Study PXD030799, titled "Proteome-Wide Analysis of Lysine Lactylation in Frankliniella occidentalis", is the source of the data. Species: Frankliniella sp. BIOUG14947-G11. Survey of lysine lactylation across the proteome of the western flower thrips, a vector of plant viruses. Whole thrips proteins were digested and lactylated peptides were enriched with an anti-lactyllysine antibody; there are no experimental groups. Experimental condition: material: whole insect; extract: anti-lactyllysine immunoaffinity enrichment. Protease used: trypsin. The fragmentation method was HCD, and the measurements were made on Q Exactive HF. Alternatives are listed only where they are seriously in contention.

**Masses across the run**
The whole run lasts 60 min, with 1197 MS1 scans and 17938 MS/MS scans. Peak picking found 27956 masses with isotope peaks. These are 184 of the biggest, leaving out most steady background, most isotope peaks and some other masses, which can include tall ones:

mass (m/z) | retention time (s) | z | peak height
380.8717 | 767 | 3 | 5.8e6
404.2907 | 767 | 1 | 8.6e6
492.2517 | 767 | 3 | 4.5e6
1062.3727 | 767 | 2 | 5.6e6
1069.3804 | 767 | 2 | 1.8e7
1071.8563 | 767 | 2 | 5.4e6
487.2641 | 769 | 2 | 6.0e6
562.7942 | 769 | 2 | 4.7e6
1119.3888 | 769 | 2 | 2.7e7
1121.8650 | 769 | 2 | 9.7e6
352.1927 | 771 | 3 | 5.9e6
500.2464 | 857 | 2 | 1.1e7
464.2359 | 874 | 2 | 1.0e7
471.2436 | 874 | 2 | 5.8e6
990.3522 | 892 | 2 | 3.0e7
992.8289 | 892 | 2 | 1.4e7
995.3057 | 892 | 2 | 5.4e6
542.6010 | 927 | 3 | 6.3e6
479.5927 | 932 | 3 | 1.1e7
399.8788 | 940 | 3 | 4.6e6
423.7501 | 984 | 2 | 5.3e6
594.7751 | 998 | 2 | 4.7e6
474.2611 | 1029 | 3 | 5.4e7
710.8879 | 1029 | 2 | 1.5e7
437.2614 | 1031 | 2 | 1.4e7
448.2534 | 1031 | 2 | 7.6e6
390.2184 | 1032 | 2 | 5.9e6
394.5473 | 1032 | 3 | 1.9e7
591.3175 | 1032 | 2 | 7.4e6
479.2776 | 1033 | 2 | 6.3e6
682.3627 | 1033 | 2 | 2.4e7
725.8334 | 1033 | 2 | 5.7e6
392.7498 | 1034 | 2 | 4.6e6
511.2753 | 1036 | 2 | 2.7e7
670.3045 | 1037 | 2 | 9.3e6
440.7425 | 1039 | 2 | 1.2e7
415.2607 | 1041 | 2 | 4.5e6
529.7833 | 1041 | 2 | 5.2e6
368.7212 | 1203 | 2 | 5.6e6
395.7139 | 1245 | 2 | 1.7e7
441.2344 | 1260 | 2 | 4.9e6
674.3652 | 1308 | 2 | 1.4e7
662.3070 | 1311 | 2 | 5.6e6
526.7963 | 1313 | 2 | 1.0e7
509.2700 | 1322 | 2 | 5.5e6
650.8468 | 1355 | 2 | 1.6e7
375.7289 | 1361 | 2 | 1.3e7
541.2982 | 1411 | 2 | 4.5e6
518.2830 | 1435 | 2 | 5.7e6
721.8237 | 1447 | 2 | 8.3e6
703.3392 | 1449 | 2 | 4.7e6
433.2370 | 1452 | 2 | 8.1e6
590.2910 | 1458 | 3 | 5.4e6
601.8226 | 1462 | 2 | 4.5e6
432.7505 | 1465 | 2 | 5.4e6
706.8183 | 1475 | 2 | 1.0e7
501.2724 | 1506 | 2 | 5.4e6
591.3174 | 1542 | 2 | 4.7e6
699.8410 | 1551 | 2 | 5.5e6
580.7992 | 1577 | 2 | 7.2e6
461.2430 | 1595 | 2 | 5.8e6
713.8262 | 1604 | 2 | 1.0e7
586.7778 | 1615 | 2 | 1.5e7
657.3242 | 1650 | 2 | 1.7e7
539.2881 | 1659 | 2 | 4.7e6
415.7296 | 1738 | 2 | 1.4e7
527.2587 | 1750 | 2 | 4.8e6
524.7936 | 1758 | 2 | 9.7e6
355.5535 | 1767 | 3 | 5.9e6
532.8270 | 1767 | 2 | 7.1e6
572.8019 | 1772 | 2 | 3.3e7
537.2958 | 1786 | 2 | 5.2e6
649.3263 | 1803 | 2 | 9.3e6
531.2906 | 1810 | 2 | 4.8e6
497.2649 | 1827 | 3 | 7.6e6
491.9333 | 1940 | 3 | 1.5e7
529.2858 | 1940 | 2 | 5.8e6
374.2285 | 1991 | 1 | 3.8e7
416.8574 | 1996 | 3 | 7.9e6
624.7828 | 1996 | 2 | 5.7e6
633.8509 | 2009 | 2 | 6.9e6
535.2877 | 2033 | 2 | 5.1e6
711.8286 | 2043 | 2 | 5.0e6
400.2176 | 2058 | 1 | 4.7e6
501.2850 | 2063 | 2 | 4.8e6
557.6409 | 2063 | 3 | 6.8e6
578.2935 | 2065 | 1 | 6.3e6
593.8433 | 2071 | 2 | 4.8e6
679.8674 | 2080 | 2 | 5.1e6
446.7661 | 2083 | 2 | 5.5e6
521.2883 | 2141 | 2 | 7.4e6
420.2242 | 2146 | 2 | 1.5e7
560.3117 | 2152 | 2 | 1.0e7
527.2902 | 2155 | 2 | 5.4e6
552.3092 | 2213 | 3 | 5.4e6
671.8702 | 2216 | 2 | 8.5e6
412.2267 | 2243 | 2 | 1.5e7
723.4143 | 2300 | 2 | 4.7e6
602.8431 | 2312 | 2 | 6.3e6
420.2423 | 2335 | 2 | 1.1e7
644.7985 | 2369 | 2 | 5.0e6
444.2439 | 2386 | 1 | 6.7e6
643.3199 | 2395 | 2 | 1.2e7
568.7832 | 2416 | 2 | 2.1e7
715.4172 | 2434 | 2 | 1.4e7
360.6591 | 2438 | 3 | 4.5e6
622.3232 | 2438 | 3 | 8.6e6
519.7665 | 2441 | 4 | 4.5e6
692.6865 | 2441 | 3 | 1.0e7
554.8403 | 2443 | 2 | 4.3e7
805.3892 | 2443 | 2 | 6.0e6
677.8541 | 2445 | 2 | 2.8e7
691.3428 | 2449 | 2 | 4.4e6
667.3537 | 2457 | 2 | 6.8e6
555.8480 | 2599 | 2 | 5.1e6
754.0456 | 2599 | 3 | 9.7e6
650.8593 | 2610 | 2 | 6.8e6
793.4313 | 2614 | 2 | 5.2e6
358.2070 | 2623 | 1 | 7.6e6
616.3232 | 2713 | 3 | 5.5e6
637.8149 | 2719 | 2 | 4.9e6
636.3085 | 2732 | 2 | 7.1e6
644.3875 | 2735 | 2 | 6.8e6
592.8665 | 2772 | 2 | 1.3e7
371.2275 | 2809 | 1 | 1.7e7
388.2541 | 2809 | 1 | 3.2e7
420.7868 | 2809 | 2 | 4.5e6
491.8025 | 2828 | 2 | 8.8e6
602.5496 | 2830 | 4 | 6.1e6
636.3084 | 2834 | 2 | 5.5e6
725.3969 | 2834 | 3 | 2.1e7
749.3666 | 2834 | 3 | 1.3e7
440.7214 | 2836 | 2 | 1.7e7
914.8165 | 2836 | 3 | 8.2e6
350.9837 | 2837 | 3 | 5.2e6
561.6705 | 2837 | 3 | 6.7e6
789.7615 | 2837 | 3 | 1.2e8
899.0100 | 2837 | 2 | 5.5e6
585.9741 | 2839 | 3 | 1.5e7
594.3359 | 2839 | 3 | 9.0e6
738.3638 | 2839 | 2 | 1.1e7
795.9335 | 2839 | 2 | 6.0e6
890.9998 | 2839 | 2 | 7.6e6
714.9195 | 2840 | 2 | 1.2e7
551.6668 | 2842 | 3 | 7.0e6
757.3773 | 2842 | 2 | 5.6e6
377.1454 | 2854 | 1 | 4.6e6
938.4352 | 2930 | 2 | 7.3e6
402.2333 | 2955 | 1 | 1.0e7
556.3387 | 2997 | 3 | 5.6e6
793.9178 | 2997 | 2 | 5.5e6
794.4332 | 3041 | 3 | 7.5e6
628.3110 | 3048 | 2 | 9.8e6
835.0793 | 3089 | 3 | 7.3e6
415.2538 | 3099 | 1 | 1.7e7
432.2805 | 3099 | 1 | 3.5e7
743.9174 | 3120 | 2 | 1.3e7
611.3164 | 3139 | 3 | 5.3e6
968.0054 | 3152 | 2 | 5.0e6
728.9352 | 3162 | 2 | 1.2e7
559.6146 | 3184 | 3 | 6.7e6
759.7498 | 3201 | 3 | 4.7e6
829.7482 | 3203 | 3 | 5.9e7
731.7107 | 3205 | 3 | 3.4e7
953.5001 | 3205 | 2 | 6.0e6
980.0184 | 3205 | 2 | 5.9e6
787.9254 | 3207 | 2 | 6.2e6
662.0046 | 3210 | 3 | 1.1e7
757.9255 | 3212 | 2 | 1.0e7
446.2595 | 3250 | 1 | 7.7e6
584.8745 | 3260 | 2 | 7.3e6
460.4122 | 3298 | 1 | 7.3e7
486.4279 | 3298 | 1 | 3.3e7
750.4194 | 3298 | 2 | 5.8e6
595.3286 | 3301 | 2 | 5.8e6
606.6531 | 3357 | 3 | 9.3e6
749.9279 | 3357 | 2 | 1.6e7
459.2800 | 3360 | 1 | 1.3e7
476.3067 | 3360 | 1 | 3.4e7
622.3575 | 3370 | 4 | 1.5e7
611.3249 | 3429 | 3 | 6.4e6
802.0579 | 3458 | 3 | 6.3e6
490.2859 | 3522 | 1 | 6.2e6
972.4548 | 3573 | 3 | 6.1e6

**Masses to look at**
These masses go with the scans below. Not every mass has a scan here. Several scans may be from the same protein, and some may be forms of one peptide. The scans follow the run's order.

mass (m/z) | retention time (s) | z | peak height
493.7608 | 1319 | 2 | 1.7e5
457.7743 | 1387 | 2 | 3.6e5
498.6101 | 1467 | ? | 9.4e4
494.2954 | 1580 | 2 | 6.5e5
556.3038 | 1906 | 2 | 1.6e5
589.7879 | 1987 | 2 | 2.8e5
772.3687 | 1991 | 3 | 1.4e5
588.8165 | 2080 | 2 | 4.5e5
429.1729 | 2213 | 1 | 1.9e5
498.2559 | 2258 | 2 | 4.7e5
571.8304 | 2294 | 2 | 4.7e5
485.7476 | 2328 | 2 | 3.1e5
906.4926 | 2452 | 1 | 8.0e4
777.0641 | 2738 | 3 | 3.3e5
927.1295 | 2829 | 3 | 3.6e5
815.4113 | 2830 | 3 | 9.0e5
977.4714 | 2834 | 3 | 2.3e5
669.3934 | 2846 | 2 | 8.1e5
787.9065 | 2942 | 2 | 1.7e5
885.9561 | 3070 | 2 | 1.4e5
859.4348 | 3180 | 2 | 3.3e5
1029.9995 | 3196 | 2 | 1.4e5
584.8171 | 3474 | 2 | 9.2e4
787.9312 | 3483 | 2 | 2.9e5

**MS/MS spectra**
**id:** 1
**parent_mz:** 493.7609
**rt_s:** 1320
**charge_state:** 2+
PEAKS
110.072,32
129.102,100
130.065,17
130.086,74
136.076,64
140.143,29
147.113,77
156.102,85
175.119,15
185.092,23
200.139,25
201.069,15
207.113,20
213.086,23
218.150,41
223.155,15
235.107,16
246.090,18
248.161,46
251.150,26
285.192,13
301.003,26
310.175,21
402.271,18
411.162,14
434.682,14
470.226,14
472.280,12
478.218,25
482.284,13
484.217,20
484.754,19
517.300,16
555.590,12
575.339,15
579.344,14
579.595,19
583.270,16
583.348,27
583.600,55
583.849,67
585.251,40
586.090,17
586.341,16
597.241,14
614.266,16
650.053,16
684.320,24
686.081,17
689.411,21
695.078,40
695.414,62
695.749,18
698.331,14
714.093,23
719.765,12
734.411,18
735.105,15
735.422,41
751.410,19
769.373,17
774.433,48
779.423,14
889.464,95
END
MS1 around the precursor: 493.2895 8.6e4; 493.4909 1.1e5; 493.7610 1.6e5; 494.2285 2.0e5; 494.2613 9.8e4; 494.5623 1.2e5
Likeliest peptide: PDGK[+72.0211]DLAAK
Confidence: highly likely
Fragment annotation:
129.102 → y1-H2O
130.086 → y1-NH3
147.113 → y1
185.092 → a2
200.139 → y2-H2O
213.086 → b2
218.150 → y2
402.271 → y4
470.226 → b4
484.754 → precursor-H2O++
517.300 → y5
585.251 → b5
698.331 → b6
769.373 → b7
774.433 → y7
889.464 → y8

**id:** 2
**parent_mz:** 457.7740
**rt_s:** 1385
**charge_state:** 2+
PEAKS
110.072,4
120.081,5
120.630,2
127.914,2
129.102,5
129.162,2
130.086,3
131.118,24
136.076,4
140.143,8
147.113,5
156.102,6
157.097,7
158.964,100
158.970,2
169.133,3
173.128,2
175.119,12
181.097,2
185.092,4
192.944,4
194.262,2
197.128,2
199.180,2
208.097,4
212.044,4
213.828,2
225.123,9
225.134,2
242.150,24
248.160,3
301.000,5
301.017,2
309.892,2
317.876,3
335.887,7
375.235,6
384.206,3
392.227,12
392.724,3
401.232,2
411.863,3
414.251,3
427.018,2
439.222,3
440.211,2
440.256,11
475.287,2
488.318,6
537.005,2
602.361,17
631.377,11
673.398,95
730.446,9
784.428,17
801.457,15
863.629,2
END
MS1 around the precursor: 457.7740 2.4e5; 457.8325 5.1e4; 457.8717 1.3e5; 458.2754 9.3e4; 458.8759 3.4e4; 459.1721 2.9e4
Likeliest peptide: LQANLK[+72.0211]R
Confidence: more likely than not
Fragment annotation:
175.119 → y1
225.123 → b2-NH3
242.150 → b2
375.235 → y2
401.232 → y6++
488.318 → y3
602.361 → y4
673.398 → y5
784.428 → y6-NH3
801.457 → y6

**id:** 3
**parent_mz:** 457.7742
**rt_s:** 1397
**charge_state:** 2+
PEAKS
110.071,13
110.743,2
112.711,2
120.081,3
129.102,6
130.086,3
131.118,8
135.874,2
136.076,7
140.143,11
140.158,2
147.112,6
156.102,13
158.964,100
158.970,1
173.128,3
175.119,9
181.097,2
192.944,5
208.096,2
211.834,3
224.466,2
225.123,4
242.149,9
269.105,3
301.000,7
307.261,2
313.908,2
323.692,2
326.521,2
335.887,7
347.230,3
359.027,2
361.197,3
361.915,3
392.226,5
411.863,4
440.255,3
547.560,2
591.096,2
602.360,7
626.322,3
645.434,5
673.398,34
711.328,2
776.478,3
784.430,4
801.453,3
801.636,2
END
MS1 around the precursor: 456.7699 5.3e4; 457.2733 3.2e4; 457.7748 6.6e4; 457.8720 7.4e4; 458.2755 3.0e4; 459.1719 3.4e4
Likeliest peptide: LQANLK[+72.0211]R
Confidence: more likely than not
Fragment annotation:
175.119 → y1
225.123 → b2-NH3
242.149 → b2
602.360 → y4
673.398 → y5
784.430 → y6-NH3
801.453 → y6

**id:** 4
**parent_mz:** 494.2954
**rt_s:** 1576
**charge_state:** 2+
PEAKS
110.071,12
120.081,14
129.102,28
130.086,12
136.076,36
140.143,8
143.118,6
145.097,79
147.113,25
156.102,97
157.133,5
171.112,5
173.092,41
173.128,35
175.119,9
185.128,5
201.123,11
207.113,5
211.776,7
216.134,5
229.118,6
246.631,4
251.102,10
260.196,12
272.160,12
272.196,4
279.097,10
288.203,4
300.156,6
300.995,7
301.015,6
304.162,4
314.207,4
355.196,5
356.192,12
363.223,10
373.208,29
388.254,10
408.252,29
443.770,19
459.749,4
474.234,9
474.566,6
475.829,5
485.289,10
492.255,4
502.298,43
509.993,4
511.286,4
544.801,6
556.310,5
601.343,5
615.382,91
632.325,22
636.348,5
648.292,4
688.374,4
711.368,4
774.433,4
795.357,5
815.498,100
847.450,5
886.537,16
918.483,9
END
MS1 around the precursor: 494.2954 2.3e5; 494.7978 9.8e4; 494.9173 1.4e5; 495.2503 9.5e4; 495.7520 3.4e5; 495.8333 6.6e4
Likeliest peptide: TAK[+72.0211]LNGALK
Confidence: highly likely
Fragment annotation:
129.102 → y1-H2O
130.086 → y1-NH3
145.097 → a2
147.113 → y1
157.133 → AL-CO internal
173.092 → b2
185.128 → AL internal
260.196 → y2
272.160 → AK[+72.0211] internal
314.207 → y3-NH3
355.196 → b3-H2O
356.192 → LNGA internal
373.208 → b3
388.254 → y4
408.252 → y7++
443.770 → y8++
485.289 → precursor-H2O++
502.298 → y5
615.382 → y6
711.368 → b7-NH3
815.498 → y7
886.537 → y8

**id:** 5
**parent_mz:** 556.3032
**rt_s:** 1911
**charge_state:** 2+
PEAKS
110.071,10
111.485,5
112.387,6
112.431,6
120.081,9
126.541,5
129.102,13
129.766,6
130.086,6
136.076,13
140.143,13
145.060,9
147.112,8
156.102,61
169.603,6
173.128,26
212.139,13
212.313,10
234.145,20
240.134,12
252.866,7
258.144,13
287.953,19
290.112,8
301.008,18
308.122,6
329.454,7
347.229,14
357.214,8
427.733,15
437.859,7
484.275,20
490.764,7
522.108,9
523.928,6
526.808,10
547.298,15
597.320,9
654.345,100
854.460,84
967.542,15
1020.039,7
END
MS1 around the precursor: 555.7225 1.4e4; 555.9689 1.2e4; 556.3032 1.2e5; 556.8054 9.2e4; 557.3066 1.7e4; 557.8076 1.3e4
Likeliest peptide: GSIK[+72.0211]GSYLSK
Confidence: highly likely
Fragment annotation:
129.102 → y1-H2O
130.086 → y1-NH3
136.076 → imm Y
145.060 → b2
147.112 → y1
234.145 → y2
240.134 → b3-H2O
258.144 → b3
290.112 → GSY-H2O internal
308.122 → GSY internal
347.229 → y3
427.733 → y7++
484.275 → y8++
547.298 → precursor-H2O++
597.320 → y5
654.345 → y6
854.460 → y7
967.542 → y8

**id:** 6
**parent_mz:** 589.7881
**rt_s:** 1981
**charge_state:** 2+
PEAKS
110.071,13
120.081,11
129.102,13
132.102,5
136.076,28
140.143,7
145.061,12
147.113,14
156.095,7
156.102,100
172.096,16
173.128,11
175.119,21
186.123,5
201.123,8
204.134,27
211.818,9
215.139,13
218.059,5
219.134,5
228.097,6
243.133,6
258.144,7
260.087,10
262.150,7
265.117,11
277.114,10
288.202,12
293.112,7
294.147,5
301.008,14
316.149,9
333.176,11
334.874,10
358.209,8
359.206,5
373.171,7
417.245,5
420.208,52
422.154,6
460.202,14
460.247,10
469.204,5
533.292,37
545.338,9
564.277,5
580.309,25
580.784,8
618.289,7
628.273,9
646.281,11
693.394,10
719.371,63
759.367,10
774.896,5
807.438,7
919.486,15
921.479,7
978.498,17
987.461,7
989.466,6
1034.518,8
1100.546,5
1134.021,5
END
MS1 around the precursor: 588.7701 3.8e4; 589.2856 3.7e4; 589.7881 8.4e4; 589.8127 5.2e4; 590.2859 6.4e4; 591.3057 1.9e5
Likeliest peptide: SGDK[+72.0211]WISEGK
Confidence: highly likely
Fragment annotation:
129.102 → y1-H2O
145.061 → b2
147.113 → y1
186.123 → y2-H2O
204.134 → y2
258.144 → y5-H2O++
260.087 → b3
316.149 → y3-NH3
333.176 → y3
373.171 → GDK[+72.0211] internal
420.208 → y4
460.202 → b4
460.247 → y7++
533.292 → y5
580.784 → precursor-H2O++
618.289 → a5
628.273 → b5-H2O
646.281 → b5
719.371 → y6
759.367 → b6
919.486 → y7
1034.518 → y8

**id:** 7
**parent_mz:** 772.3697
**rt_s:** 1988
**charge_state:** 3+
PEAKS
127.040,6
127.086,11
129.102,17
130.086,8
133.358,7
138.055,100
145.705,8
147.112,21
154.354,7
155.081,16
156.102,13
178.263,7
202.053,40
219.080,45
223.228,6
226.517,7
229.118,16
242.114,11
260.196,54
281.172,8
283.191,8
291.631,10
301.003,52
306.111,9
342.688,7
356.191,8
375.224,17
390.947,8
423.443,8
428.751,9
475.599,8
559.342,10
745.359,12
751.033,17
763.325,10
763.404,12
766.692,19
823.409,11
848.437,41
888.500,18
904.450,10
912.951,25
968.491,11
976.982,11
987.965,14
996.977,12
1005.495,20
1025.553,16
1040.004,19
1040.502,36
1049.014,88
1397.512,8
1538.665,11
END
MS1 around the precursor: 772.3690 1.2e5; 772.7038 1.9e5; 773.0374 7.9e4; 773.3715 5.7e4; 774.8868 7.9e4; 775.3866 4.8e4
Likeliest peptide: AM[+15.9949]SGQEGNNGQK[+72.0211]HSEIAIDLK
Confidence: more likely than not
Fragment annotation:
129.102 → y1-H2O
130.086 → y1-NH3
147.112 → y1
155.081 → b2-CH4SO
219.080 → b2
229.118 → ID internal
242.114 → b3-CH4SO
260.196 → y2
306.111 → b3
375.224 → y3
559.342 → y5
751.033 → precursor-CH4SO+++
766.692 → precursor-NH3+++
848.437 → y15++
888.500 → y8
904.450 → y16-NH3++
912.951 → y16++
976.982 → y17++
996.977 → y18-NH3++
1005.495 → y18++
1025.553 → y9
1040.004 → y19-H2O++
1040.502 → y19-NH3++
1049.014 → y19++

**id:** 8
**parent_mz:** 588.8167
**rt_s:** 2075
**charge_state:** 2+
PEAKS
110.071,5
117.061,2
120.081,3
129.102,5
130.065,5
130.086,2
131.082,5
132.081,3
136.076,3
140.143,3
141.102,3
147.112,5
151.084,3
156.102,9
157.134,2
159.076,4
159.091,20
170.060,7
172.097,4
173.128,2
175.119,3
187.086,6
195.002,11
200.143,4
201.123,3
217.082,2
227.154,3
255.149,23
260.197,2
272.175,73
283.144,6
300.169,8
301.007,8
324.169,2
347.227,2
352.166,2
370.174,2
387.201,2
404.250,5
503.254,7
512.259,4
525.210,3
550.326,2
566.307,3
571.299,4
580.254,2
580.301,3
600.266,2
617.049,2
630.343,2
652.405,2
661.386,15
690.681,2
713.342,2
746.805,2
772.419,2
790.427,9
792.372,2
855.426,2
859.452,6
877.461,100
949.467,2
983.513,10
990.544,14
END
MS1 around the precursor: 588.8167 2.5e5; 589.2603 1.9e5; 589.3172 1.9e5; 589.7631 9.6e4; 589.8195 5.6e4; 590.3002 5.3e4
Likeliest peptide: WISEGK[+72.0211]GSIK
Confidence: highly likely
Fragment annotation:
129.102 → y1-H2O
130.086 → y1-NH3
147.112 → y1
159.091 → imm W
173.128 → IS-CO internal
201.123 → IS internal
217.082 → SE internal
260.197 → y2
272.175 → a2
300.169 → b2
347.227 → y3
387.201 → b3
404.250 → y4
580.301 → precursor-NH3++
661.386 → y6
772.419 → y7-H2O
790.427 → y7
859.452 → y8-H2O
877.461 → y8
990.544 → y9

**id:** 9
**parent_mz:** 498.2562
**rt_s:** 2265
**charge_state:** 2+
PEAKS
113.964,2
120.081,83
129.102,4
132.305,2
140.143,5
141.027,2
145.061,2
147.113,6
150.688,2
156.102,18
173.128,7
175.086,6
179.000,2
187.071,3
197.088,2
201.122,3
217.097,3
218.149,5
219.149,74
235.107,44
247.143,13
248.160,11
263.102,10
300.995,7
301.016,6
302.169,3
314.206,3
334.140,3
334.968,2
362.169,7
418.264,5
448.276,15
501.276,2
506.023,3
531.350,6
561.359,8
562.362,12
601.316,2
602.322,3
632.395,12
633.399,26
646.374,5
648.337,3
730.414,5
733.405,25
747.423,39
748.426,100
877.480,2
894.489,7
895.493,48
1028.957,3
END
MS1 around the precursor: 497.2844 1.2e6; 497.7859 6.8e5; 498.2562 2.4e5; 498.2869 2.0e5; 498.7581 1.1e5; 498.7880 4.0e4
Likeliest peptide: DFSDIK[+72.0211]AK
Confidence: more likely than not
Fragment annotation:
120.081 → imm F
129.102 → y1-H2O
147.113 → y1
201.122 → y2-NH3
218.149 → y2
235.107 → a2
263.102 → b2
418.264 → y3
531.350 → y4
646.374 → y5
733.405 → y6

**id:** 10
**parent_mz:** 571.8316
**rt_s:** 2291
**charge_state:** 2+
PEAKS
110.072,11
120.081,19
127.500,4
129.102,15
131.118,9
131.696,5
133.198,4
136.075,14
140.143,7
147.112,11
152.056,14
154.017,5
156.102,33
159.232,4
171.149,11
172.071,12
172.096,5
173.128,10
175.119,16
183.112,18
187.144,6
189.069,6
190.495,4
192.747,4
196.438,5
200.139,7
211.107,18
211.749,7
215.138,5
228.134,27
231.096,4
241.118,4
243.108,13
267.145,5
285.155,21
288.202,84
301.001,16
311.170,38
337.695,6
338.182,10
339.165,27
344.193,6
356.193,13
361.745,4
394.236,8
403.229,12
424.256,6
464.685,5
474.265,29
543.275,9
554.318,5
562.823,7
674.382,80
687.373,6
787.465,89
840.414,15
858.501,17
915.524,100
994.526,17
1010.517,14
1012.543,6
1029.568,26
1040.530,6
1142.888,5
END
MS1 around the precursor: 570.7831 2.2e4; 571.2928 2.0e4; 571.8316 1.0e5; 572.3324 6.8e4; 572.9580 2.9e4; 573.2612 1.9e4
Likeliest peptide: LNGALK[+72.0211]ADLR
Confidence: highly likely
Fragment annotation:
172.071 → NG internal
175.119 → y1
200.139 → a2
211.107 → b2-NH3
228.134 → b2
243.108 → NGA internal
267.145 → b3-H2O
285.155 → b3
288.202 → y2
337.695 → y5++
338.182 → b4-H2O
339.165 → b4-NH3
356.193 → b4
394.236 → y6++
403.229 → y3
474.265 → y4
562.823 → precursor-H2O++
674.382 → y5
787.465 → y6
858.501 → y7
915.524 → y8
1012.543 → y9-NH3
1029.568 → y9

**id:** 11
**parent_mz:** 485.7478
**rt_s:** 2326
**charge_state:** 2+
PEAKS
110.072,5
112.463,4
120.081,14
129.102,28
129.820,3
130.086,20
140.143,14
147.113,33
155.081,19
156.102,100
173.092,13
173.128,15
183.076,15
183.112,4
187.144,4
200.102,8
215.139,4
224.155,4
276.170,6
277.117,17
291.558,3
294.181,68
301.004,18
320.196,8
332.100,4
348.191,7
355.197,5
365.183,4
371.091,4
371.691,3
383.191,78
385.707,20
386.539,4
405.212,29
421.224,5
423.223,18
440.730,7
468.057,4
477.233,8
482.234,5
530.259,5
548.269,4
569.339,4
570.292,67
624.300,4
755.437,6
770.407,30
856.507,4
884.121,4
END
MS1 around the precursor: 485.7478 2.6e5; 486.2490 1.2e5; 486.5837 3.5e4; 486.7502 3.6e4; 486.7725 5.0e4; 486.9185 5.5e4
Likeliest peptide: EAK[+72.0211]FEFK
Confidence: more likely than not
Fragment annotation:
120.081 → imm F
129.102 → y1-H2O
130.086 → y1-NH3
147.113 → y1
173.092 → a2
183.076 → b2-H2O
276.170 → y2-H2O
277.117 → FE internal
294.181 → y2
320.196 → K[+72.0211]F-CO internal
348.191 → K[+72.0211]F internal
383.191 → b3-H2O
385.707 → y5++
405.212 → y3-H2O
421.224 → y6++
423.223 → y3
477.233 → precursor-NH3++
530.259 → b4-H2O
548.269 → b4
570.292 → y4
624.300 → K[+72.0211]FEF internal
770.407 → y5

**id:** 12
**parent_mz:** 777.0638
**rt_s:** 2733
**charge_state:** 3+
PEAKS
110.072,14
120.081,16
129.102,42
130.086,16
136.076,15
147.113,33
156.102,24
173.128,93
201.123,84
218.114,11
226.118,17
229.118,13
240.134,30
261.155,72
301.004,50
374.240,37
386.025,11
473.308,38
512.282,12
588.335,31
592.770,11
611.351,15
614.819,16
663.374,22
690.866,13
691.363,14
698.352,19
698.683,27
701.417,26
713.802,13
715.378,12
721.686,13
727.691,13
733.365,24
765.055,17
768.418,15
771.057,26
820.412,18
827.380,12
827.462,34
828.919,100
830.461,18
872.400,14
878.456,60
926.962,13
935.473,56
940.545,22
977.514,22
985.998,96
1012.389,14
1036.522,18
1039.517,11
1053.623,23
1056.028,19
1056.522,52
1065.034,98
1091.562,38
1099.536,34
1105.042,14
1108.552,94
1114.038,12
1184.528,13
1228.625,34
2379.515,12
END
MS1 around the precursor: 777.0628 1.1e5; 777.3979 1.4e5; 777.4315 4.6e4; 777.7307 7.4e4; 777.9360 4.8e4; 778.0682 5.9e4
Likeliest peptide: LSGTTNVNNK[+72.0211]HNFEIDVLNK
Confidence: highly likely
Fragment annotation:
110.072 → imm H
120.081 → imm F
129.102 → y1-H2O
130.086 → y1-NH3
147.113 → y1
173.128 → a2
201.123 → b2
229.118 → ID internal
240.134 → b3-H2O
261.155 → y2
374.240 → y3
473.308 → y4
588.335 → y5
614.819 → y10++
701.417 → y6
771.057 → precursor-H2O+++
820.412 → y13-NH3++
828.919 → y13++
830.461 → y7
878.456 → y14++
926.962 → y15-NH3++
935.473 → y15++
985.998 → y16++
1036.522 → y17++
1056.028 → y18-H2O++
1056.522 → y18-NH3++
1065.034 → y18++
1091.562 → y9
1099.536 → y19-H2O++
1108.552 → y19++
1228.625 → y10

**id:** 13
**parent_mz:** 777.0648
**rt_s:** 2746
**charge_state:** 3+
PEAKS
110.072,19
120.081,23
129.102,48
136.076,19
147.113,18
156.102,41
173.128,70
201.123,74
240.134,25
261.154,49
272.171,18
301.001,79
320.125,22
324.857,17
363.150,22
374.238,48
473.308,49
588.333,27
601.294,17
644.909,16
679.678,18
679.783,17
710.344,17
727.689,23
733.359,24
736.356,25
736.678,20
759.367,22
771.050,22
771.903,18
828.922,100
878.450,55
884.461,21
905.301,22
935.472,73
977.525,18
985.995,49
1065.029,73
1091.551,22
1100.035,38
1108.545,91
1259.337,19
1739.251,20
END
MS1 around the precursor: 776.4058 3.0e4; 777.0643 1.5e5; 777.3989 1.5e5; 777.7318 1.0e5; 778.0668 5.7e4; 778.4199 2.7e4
Same precursor as scan 12 and at about the same time. Recurring here: scan 12's y4, y5, y13++, y14++, y15++, y16++, y18++ and y19++.
Likeliest peptide: LSGTTNVNNK[+72.0211]HNFEIDVLNK
Confidence: highly likely
Fragment annotation:
110.072 → imm H
120.081 → imm F
129.102 → y1-H2O
147.113 → y1
173.128 → a2
201.123 → b2
240.134 → b3-H2O
261.154 → y2
374.238 → y3
473.308 → y4
588.333 → y5
771.050 → precursor-H2O+++
771.903 → y12++
828.922 → y13++
878.450 → y14++
935.472 → y15++
977.525 → y8
985.995 → y16++
1065.029 → y18++
1100.035 → y19-NH3++
1108.545 → y19++

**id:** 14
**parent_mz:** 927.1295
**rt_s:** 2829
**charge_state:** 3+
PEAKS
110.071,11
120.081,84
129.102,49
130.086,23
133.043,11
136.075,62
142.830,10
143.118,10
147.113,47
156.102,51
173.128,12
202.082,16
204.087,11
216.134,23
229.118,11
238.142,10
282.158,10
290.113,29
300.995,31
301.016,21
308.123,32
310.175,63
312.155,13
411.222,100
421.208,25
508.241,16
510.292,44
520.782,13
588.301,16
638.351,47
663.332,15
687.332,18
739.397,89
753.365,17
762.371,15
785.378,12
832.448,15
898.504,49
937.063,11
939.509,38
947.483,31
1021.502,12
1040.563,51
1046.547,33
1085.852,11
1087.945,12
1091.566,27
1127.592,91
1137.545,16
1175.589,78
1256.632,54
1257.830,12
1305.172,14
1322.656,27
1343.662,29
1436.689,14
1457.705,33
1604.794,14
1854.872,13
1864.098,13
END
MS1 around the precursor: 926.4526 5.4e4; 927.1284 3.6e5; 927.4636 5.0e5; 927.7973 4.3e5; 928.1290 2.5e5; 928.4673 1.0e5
Likeliest peptide: GSYLSKPVDVEFNSESTK[+72.0211]TQVTYK
Confidence: highly likely
Fragment annotation:
120.081 → imm F
129.102 → y1-H2O
130.086 → y1-NH3
136.075 → imm Y
147.113 → y1
202.082 → NS internal
216.134 → SK internal
229.118 → VE internal
290.113 → b3-H2O
308.123 → b3
310.175 → y2
312.155 → PVD internal
411.222 → y3
421.208 → b4
508.241 → b5
510.292 → y4
520.782 → y8++
588.301 → b11++
638.351 → y5
663.332 → y11-H2O++
687.332 → PVDVEF internal
739.397 → y6
753.365 → b14-H2O++
762.371 → b14++
832.448 → b8
939.509 → y7
947.483 → b9
1040.563 → y8
1046.547 → b10
1127.592 → y9
1175.589 → b11
1256.632 → y10
1322.656 → b12
1343.662 → y11
1436.689 → b13
1457.705 → y12
1604.794 → y13

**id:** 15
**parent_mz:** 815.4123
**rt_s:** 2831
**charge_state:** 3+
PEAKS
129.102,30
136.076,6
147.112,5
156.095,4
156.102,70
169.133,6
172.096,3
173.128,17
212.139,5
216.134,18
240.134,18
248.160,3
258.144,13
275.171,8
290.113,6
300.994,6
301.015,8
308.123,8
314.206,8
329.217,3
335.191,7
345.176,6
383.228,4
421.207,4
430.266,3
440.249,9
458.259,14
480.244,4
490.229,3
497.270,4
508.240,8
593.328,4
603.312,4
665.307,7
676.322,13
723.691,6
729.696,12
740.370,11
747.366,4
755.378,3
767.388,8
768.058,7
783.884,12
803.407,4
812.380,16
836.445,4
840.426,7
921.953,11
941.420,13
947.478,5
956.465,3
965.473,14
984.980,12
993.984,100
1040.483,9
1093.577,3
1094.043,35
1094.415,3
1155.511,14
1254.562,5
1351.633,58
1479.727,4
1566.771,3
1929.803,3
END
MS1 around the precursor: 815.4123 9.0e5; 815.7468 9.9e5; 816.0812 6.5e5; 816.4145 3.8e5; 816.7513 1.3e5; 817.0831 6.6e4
Relative to scan 5, the neutral mass is about 1332.62 Da heavier. The peaks in common include that scan's b3 and y1. Moved by the same mass, divided by the ion's charge: that scan's y2 to 1566.771 (y14 here), y7++ to 1094.043 (y19++ here).
Likeliest peptide: GSIK[+72.0211]GSYLSKPVDVEFNSESTK
Confidence: highly likely
Fragment annotation:
129.102 → y1-H2O
136.076 → imm Y
147.112 → y1
216.134 → SK internal
240.134 → b3-H2O
248.160 → y2
258.144 → b3
290.113 → GSY-H2O internal
308.123 → GSY internal
314.206 → IK[+72.0211] internal
329.217 → LSK internal
335.191 → y3
345.176 → K[+72.0211]GS internal
421.207 → GSYL internal
430.266 → a4
440.249 → b4-H2O
458.259 → b4
490.229 → VEFN internal
497.270 → b5-H2O
508.240 → K[+72.0211]GSY internal
665.307 → y6
676.322 → y12++
729.696 → y19+++
740.370 → y13++
747.366 → b7-H2O
767.388 → y20+++
783.884 → y14++
812.380 → y7
840.426 → y15++
921.953 → y16++
941.420 → y8
947.478 → b17++
956.465 → y17-H2O++
965.473 → y17++
984.980 → y18-H2O++
993.984 → y18++
1040.483 → y9
1093.577 → b10
1094.043 → y19++
1155.511 → y10
1351.633 → y12
1479.727 → y13
1566.771 → y14

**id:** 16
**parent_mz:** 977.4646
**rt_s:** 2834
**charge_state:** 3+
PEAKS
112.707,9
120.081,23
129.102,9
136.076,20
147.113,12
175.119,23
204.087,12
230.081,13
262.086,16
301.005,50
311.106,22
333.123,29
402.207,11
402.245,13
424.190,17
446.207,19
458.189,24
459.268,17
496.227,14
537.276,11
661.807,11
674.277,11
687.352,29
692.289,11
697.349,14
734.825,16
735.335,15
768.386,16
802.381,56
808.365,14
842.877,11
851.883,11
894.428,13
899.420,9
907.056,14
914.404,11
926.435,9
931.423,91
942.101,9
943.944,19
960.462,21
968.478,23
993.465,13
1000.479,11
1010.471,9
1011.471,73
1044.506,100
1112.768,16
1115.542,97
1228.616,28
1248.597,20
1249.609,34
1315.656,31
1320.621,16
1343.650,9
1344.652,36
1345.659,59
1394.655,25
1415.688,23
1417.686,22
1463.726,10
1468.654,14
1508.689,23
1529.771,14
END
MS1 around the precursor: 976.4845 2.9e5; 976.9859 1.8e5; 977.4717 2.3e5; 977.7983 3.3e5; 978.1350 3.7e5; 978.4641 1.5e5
Likeliest peptide: ETHIK[+86.0368]ADQ[+0.9840]PSSGEFSLALEDNNGGAVR picked at isotope +1
Confidence: about even
Fragment annotation:
120.081 → imm F
175.119 → y1
402.245 → y4
458.189 → PSSGE internal
459.268 → y5
687.352 → y7
802.381 → y8
842.877 → b15-NH3++
899.420 → b16-NH3++
914.404 → y9-NH3
931.423 → y9
960.462 → y19++
1010.471 → b8
1011.471 → b8 M+1
1044.506 → y10
1115.542 → y11
1228.616 → y12
1315.656 → y13
1320.621 → b12-H2O

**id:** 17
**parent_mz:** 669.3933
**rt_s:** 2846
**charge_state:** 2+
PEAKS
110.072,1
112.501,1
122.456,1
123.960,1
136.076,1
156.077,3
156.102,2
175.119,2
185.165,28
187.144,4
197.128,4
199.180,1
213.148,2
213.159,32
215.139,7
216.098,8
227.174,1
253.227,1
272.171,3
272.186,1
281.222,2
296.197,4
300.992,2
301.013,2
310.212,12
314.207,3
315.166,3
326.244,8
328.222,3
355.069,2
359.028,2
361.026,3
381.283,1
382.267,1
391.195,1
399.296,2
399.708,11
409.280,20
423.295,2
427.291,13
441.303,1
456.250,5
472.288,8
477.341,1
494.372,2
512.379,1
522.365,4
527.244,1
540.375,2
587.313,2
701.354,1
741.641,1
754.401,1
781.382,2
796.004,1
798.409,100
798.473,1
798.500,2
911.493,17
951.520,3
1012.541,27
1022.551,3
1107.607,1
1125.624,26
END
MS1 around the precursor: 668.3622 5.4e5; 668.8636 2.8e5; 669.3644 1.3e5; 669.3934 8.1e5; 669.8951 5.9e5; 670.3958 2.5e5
Likeliest peptide: VILTLPNDK[+72.0211]PR
Confidence: highly likely
Fragment annotation:
175.119 → y1
185.165 → a2
187.144 → LT-CO internal
197.128 → LT-H2O internal
199.180 → IL-CO internal
213.159 → b2
215.139 → LT internal
227.174 → IL internal
272.171 → y2
310.212 → ILT-H2O internal
326.244 → b3
328.222 → ILT internal
391.195 → y6-NH3++
399.296 → a4
399.708 → y6++
409.280 → b4-H2O
427.291 → b4
441.303 → ILTL internal
456.250 → y7++
472.288 → y3
512.379 → a5
522.365 → b5-H2O
527.244 → PNDK[+72.0211] internal
540.375 → b5
587.313 → y4
701.354 → y5
781.382 → y6-NH3
798.409 → y6
911.493 → y7
1012.541 → y8
1107.607 → y9-H2O
1125.624 → y9

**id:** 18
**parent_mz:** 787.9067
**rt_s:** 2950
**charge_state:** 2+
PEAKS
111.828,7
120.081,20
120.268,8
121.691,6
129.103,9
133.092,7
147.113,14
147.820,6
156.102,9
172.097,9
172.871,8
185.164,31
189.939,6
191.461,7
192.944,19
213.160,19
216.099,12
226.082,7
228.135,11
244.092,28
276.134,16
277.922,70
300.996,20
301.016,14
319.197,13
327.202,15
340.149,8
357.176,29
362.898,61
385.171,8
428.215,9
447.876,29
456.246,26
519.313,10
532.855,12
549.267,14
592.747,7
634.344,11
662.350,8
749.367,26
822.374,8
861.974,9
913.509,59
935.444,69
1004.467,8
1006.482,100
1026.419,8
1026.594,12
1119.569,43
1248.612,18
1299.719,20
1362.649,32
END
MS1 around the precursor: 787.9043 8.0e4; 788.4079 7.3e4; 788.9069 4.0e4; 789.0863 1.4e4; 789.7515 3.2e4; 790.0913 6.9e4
Likeliest peptide: VLNELAWDDK[+72.0211]TAK
Confidence: highly likely
Fragment annotation:
129.103 → y1-H2O
147.113 → y1
185.164 → a2
213.160 → b2
216.099 → NE-CO internal
226.082 → NE-H2O internal
228.135 → LN internal
244.092 → NE internal
319.197 → y3
327.202 → b3
357.176 → LNE internal
428.215 → NELA internal
456.246 → b4
519.313 → y4
634.344 → y5
749.367 → y6
935.444 → y7
1006.482 → y8
1119.569 → y9
1248.612 → y10
1362.649 → y11

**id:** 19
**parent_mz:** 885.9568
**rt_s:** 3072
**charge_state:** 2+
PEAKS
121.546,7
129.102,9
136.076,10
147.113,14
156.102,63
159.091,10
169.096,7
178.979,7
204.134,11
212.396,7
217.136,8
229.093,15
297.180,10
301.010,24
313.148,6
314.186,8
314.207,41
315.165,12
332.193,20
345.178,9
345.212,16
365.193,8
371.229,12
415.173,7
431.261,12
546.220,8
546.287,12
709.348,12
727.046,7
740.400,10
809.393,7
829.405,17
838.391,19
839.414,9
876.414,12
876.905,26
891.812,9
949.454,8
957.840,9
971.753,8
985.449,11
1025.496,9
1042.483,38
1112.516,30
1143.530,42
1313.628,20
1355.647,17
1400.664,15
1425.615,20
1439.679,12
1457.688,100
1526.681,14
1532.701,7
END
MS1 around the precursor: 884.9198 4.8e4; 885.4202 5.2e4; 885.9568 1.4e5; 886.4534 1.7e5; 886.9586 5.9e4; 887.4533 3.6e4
Likeliest peptide: LK[+72.0211]GSGLTGFEYDVQGK
Confidence: highly likely
Fragment annotation:
129.102 → y1-H2O
136.076 → imm Y
147.113 → y1
204.134 → y2
297.180 → b2-NH3
314.207 → b2
315.165 → y3-NH3
332.193 → y3
345.178 → K[+72.0211]GS internal
371.229 → b3
431.261 → y4
546.287 → y5
709.348 → y6
829.405 → y15++
838.391 → y7
1042.483 → y9
1143.530 → y10
1313.628 → y12
1400.664 → y13
1457.688 → y14

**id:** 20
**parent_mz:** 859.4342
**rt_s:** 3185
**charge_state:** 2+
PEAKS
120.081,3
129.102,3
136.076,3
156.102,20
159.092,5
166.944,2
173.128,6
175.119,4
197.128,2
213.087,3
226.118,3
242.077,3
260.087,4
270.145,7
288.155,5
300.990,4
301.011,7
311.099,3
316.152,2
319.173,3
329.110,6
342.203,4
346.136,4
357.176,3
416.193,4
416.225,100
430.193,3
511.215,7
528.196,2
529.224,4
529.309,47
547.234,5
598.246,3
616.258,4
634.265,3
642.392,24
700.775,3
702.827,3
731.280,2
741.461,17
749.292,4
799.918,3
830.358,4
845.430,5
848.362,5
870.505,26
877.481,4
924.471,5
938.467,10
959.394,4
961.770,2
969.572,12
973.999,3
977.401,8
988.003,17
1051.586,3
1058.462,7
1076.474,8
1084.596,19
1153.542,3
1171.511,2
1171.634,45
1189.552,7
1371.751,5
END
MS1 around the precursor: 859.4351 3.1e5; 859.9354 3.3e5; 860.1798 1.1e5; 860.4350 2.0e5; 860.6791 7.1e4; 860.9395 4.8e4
Likeliest peptide: DGSSK[+72.0211]SDVEVILPSGR
Confidence: highly likely
Fragment annotation:
175.119 → y1
242.077 → b3-H2O
260.087 → b3
270.145 → SK[+72.0211]-H2O internal
288.155 → SK[+72.0211] internal
319.173 → y3
329.110 → b4-H2O
342.203 → EVI internal
416.225 → y4
529.224 → b5-H2O
529.309 → y5
547.234 → b5
616.258 → b6-H2O
634.265 → b6
642.392 → y6
731.280 → b7-H2O
741.461 → y7
749.292 → b7
830.358 → b8-H2O
848.362 → b8
870.505 → y8
959.394 → b9-H2O
969.572 → y9
977.401 → b9
1058.462 → b10-H2O
1076.474 → b10
1084.596 → y10
1171.634 → y11
1189.552 → b11
1371.751 → y12

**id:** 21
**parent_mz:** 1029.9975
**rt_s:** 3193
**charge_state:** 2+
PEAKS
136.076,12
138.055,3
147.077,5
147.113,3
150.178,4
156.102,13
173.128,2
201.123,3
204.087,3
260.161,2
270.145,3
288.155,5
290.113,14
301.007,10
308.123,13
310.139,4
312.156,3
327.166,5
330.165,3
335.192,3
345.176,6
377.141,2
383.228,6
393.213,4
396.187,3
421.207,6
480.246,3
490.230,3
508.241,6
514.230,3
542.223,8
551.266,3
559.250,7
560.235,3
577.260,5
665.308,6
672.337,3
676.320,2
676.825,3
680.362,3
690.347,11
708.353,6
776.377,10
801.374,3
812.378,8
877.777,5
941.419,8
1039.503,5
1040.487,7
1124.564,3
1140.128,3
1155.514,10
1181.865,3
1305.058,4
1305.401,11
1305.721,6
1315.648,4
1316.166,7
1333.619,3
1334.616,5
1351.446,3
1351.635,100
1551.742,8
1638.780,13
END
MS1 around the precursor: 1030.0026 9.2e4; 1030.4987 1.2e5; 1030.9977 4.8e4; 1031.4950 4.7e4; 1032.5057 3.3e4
Against scan 15, the neutral mass is about 385.23 Da lighter. Recurring here: that scan's y3, y6, y7, y8, y9, y10, y12 and y12++. Shifted by that mass: that scan's b10 to 708.353 (b6 here).
Likeliest peptide: GSYLSK[+72.0211]PVDVEFNSESTK
Confidence: highly likely
Fragment annotation:
136.076 → imm Y
147.113 → y1
173.128 → LS-CO internal
201.123 → LS internal
260.161 → SK[+72.0211]-CO internal
270.145 → SK[+72.0211]-H2O internal
288.155 → SK[+72.0211] internal
290.113 → b3-H2O
308.123 → b3
312.156 → PVD internal
335.192 → y3
393.213 → a4
421.207 → b4
480.246 → a5
490.230 → b5-H2O
508.241 → b5
551.266 → y5
665.308 → y6
676.320 → y12++
676.825 → y12++ M+1
680.362 → a6
690.347 → b6-H2O
708.353 → b6
776.377 → y13++
812.378 → y7
941.419 → y8
1040.487 → y9
1155.514 → y10
1333.619 → y12-H2O
1334.616 → y12-NH3
1351.635 → y12
1551.742 → y13
1638.780 → y14

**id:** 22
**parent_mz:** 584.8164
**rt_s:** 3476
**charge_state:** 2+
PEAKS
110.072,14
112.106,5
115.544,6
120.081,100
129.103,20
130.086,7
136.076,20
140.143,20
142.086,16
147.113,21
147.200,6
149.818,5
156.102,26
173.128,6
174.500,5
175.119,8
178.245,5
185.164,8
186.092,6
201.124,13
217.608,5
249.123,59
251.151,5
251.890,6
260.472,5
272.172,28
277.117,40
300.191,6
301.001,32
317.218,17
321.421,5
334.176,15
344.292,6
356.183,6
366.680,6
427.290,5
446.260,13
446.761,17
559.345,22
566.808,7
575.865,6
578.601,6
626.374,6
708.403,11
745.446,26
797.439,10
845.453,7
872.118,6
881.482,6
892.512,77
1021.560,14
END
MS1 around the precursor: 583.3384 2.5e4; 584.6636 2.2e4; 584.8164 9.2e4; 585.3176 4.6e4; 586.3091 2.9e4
Likeliest peptide: FEFK[+58.0055]IEGLK
Confidence: more likely than not
Fragment annotation:
120.081 → imm F
129.103 → y1-H2O
130.086 → y1-NH3
147.113 → y1
249.123 → a2
277.117 → b2
300.191 → y3-NH3
317.218 → y3
334.176 → FK[+58.0055] internal
446.260 → y4
446.761 → y7++
559.345 → y5
745.446 → y6
892.512 → y7
1021.560 → y8

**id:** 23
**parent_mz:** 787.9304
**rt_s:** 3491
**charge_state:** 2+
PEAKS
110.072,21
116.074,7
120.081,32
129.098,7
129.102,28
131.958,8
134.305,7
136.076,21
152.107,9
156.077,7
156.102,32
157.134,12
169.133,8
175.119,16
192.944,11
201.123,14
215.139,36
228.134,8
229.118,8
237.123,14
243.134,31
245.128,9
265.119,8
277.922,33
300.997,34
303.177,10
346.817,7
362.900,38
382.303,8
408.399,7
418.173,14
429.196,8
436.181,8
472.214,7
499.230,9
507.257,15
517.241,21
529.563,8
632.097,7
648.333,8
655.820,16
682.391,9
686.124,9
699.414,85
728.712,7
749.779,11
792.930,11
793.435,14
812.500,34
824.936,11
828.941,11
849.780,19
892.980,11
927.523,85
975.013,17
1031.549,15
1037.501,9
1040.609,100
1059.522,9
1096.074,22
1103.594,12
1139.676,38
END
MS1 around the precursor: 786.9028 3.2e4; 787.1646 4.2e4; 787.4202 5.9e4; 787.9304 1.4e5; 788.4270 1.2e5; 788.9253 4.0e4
Likeliest peptide: GSGSFVIDIPK[+72.0211]VQR
Confidence: highly likely
Fragment annotation:
120.081 → imm F
175.119 → y1
303.177 → y2
418.173 → b5-H2O
436.181 → b5
517.241 → b6-H2O
648.333 → b7
682.391 → y5-NH3
699.414 → y5
812.500 → y6
927.523 → y7
1040.609 → y8
1139.676 → y9

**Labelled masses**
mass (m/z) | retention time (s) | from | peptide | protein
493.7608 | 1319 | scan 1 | PDGK[+72.0211]DLAAK | Apolipophorins (A0A9C6UD72)
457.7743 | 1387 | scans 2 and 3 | LQANLK[+72.0211]R (uncertain) | Apolipophorins (A0A9C6UD72), if the peptide is right
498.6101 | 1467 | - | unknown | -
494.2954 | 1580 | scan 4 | TAK[+72.0211]LNGALK | Apolipophorins (A0A9C6UD72)
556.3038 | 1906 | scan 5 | GSIK[+72.0211]GSYLSK | Apolipophorins (A0A9C6UD72)
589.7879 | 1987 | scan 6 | SGDK[+72.0211]WISEGK | Apolipophorins (A0A9C6UD72)
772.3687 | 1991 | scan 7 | AM[+15.9949]SGQEGNNGQK[+72.0211]HSEIAIDLK (uncertain) | Apolipophorins (A0A9C6UD72), if the peptide is right
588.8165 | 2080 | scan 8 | WISEGK[+72.0211]GSIK | Apolipophorins (A0A9C6UD72)
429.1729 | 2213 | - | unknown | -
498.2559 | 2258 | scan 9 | DFSDIK[+72.0211]AK (uncertain) | Apolipophorins (A0A9C6UD72), if the peptide is right
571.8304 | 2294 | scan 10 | LNGALK[+72.0211]ADLR | Apolipophorins (A0A9C6UD72)
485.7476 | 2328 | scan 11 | EAK[+72.0211]FEFK (uncertain) | Apolipophorins (A0A9C6UD72), if the peptide is right
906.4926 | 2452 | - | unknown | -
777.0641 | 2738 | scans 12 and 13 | LSGTTNVNNK[+72.0211]HNFEIDVLNK | Apolipophorins (A0A9C6UD72)
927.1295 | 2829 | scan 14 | GSYLSKPVDVEFNSESTK[+72.0211]TQVTYK | Apolipophorins (A0A9C6UD72)
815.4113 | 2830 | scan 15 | GSIK[+72.0211]GSYLSKPVDVEFNSESTK | Apolipophorins (A0A9C6UD72)
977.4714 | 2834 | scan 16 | ETHIK[+86.0368]ADQ[+0.9840]PSSGEFSLALEDNNGGAVR picked at isotope +1 (only a guess) | Apolipophorins (A0A9C6UD72), if the peptide is right
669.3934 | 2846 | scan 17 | VILTLPNDK[+72.0211]PR | Apolipophorins (A0A9C6UD72)
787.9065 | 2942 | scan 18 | VLNELAWDDK[+72.0211]TAK | Apolipophorins (A0A9C6UD72)
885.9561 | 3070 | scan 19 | LK[+72.0211]GSGLTGFEYDVQGK | Apolipophorins (A0A9C6UD72)
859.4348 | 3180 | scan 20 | DGSSK[+72.0211]SDVEVILPSGR | Apolipophorins (A0A9C6UD72)
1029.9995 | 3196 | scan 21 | GSYLSK[+72.0211]PVDVEFNSESTK | Apolipophorins (A0A9C6UD72)
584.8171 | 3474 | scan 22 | FEFK[+58.0055]IEGLK (uncertain) | Apolipophorins (A0A9C6UD72), if the peptide is right
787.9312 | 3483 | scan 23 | GSGSFVIDIPK[+72.0211]VQR | Apolipophorins (A0A9C6UD72)

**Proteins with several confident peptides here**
- Scans 1, 4, 5, 6, 8, 10, 12, 13, 14, 15, 17, 18, 19, 20, 21 and 23: 15 peptides of Apolipophorins (LOC113210405, A0A9C6UD72, Frankliniella occidentalis). These scans cover residues 1452-1465, 1538-1553, 1617-1625, 1633-1686, 1773-1795, 1801-1811 and 1861-1880 of its 3418 residues. Scans 2, 3, 7, 9, 11, 16 and 22 may belong here too.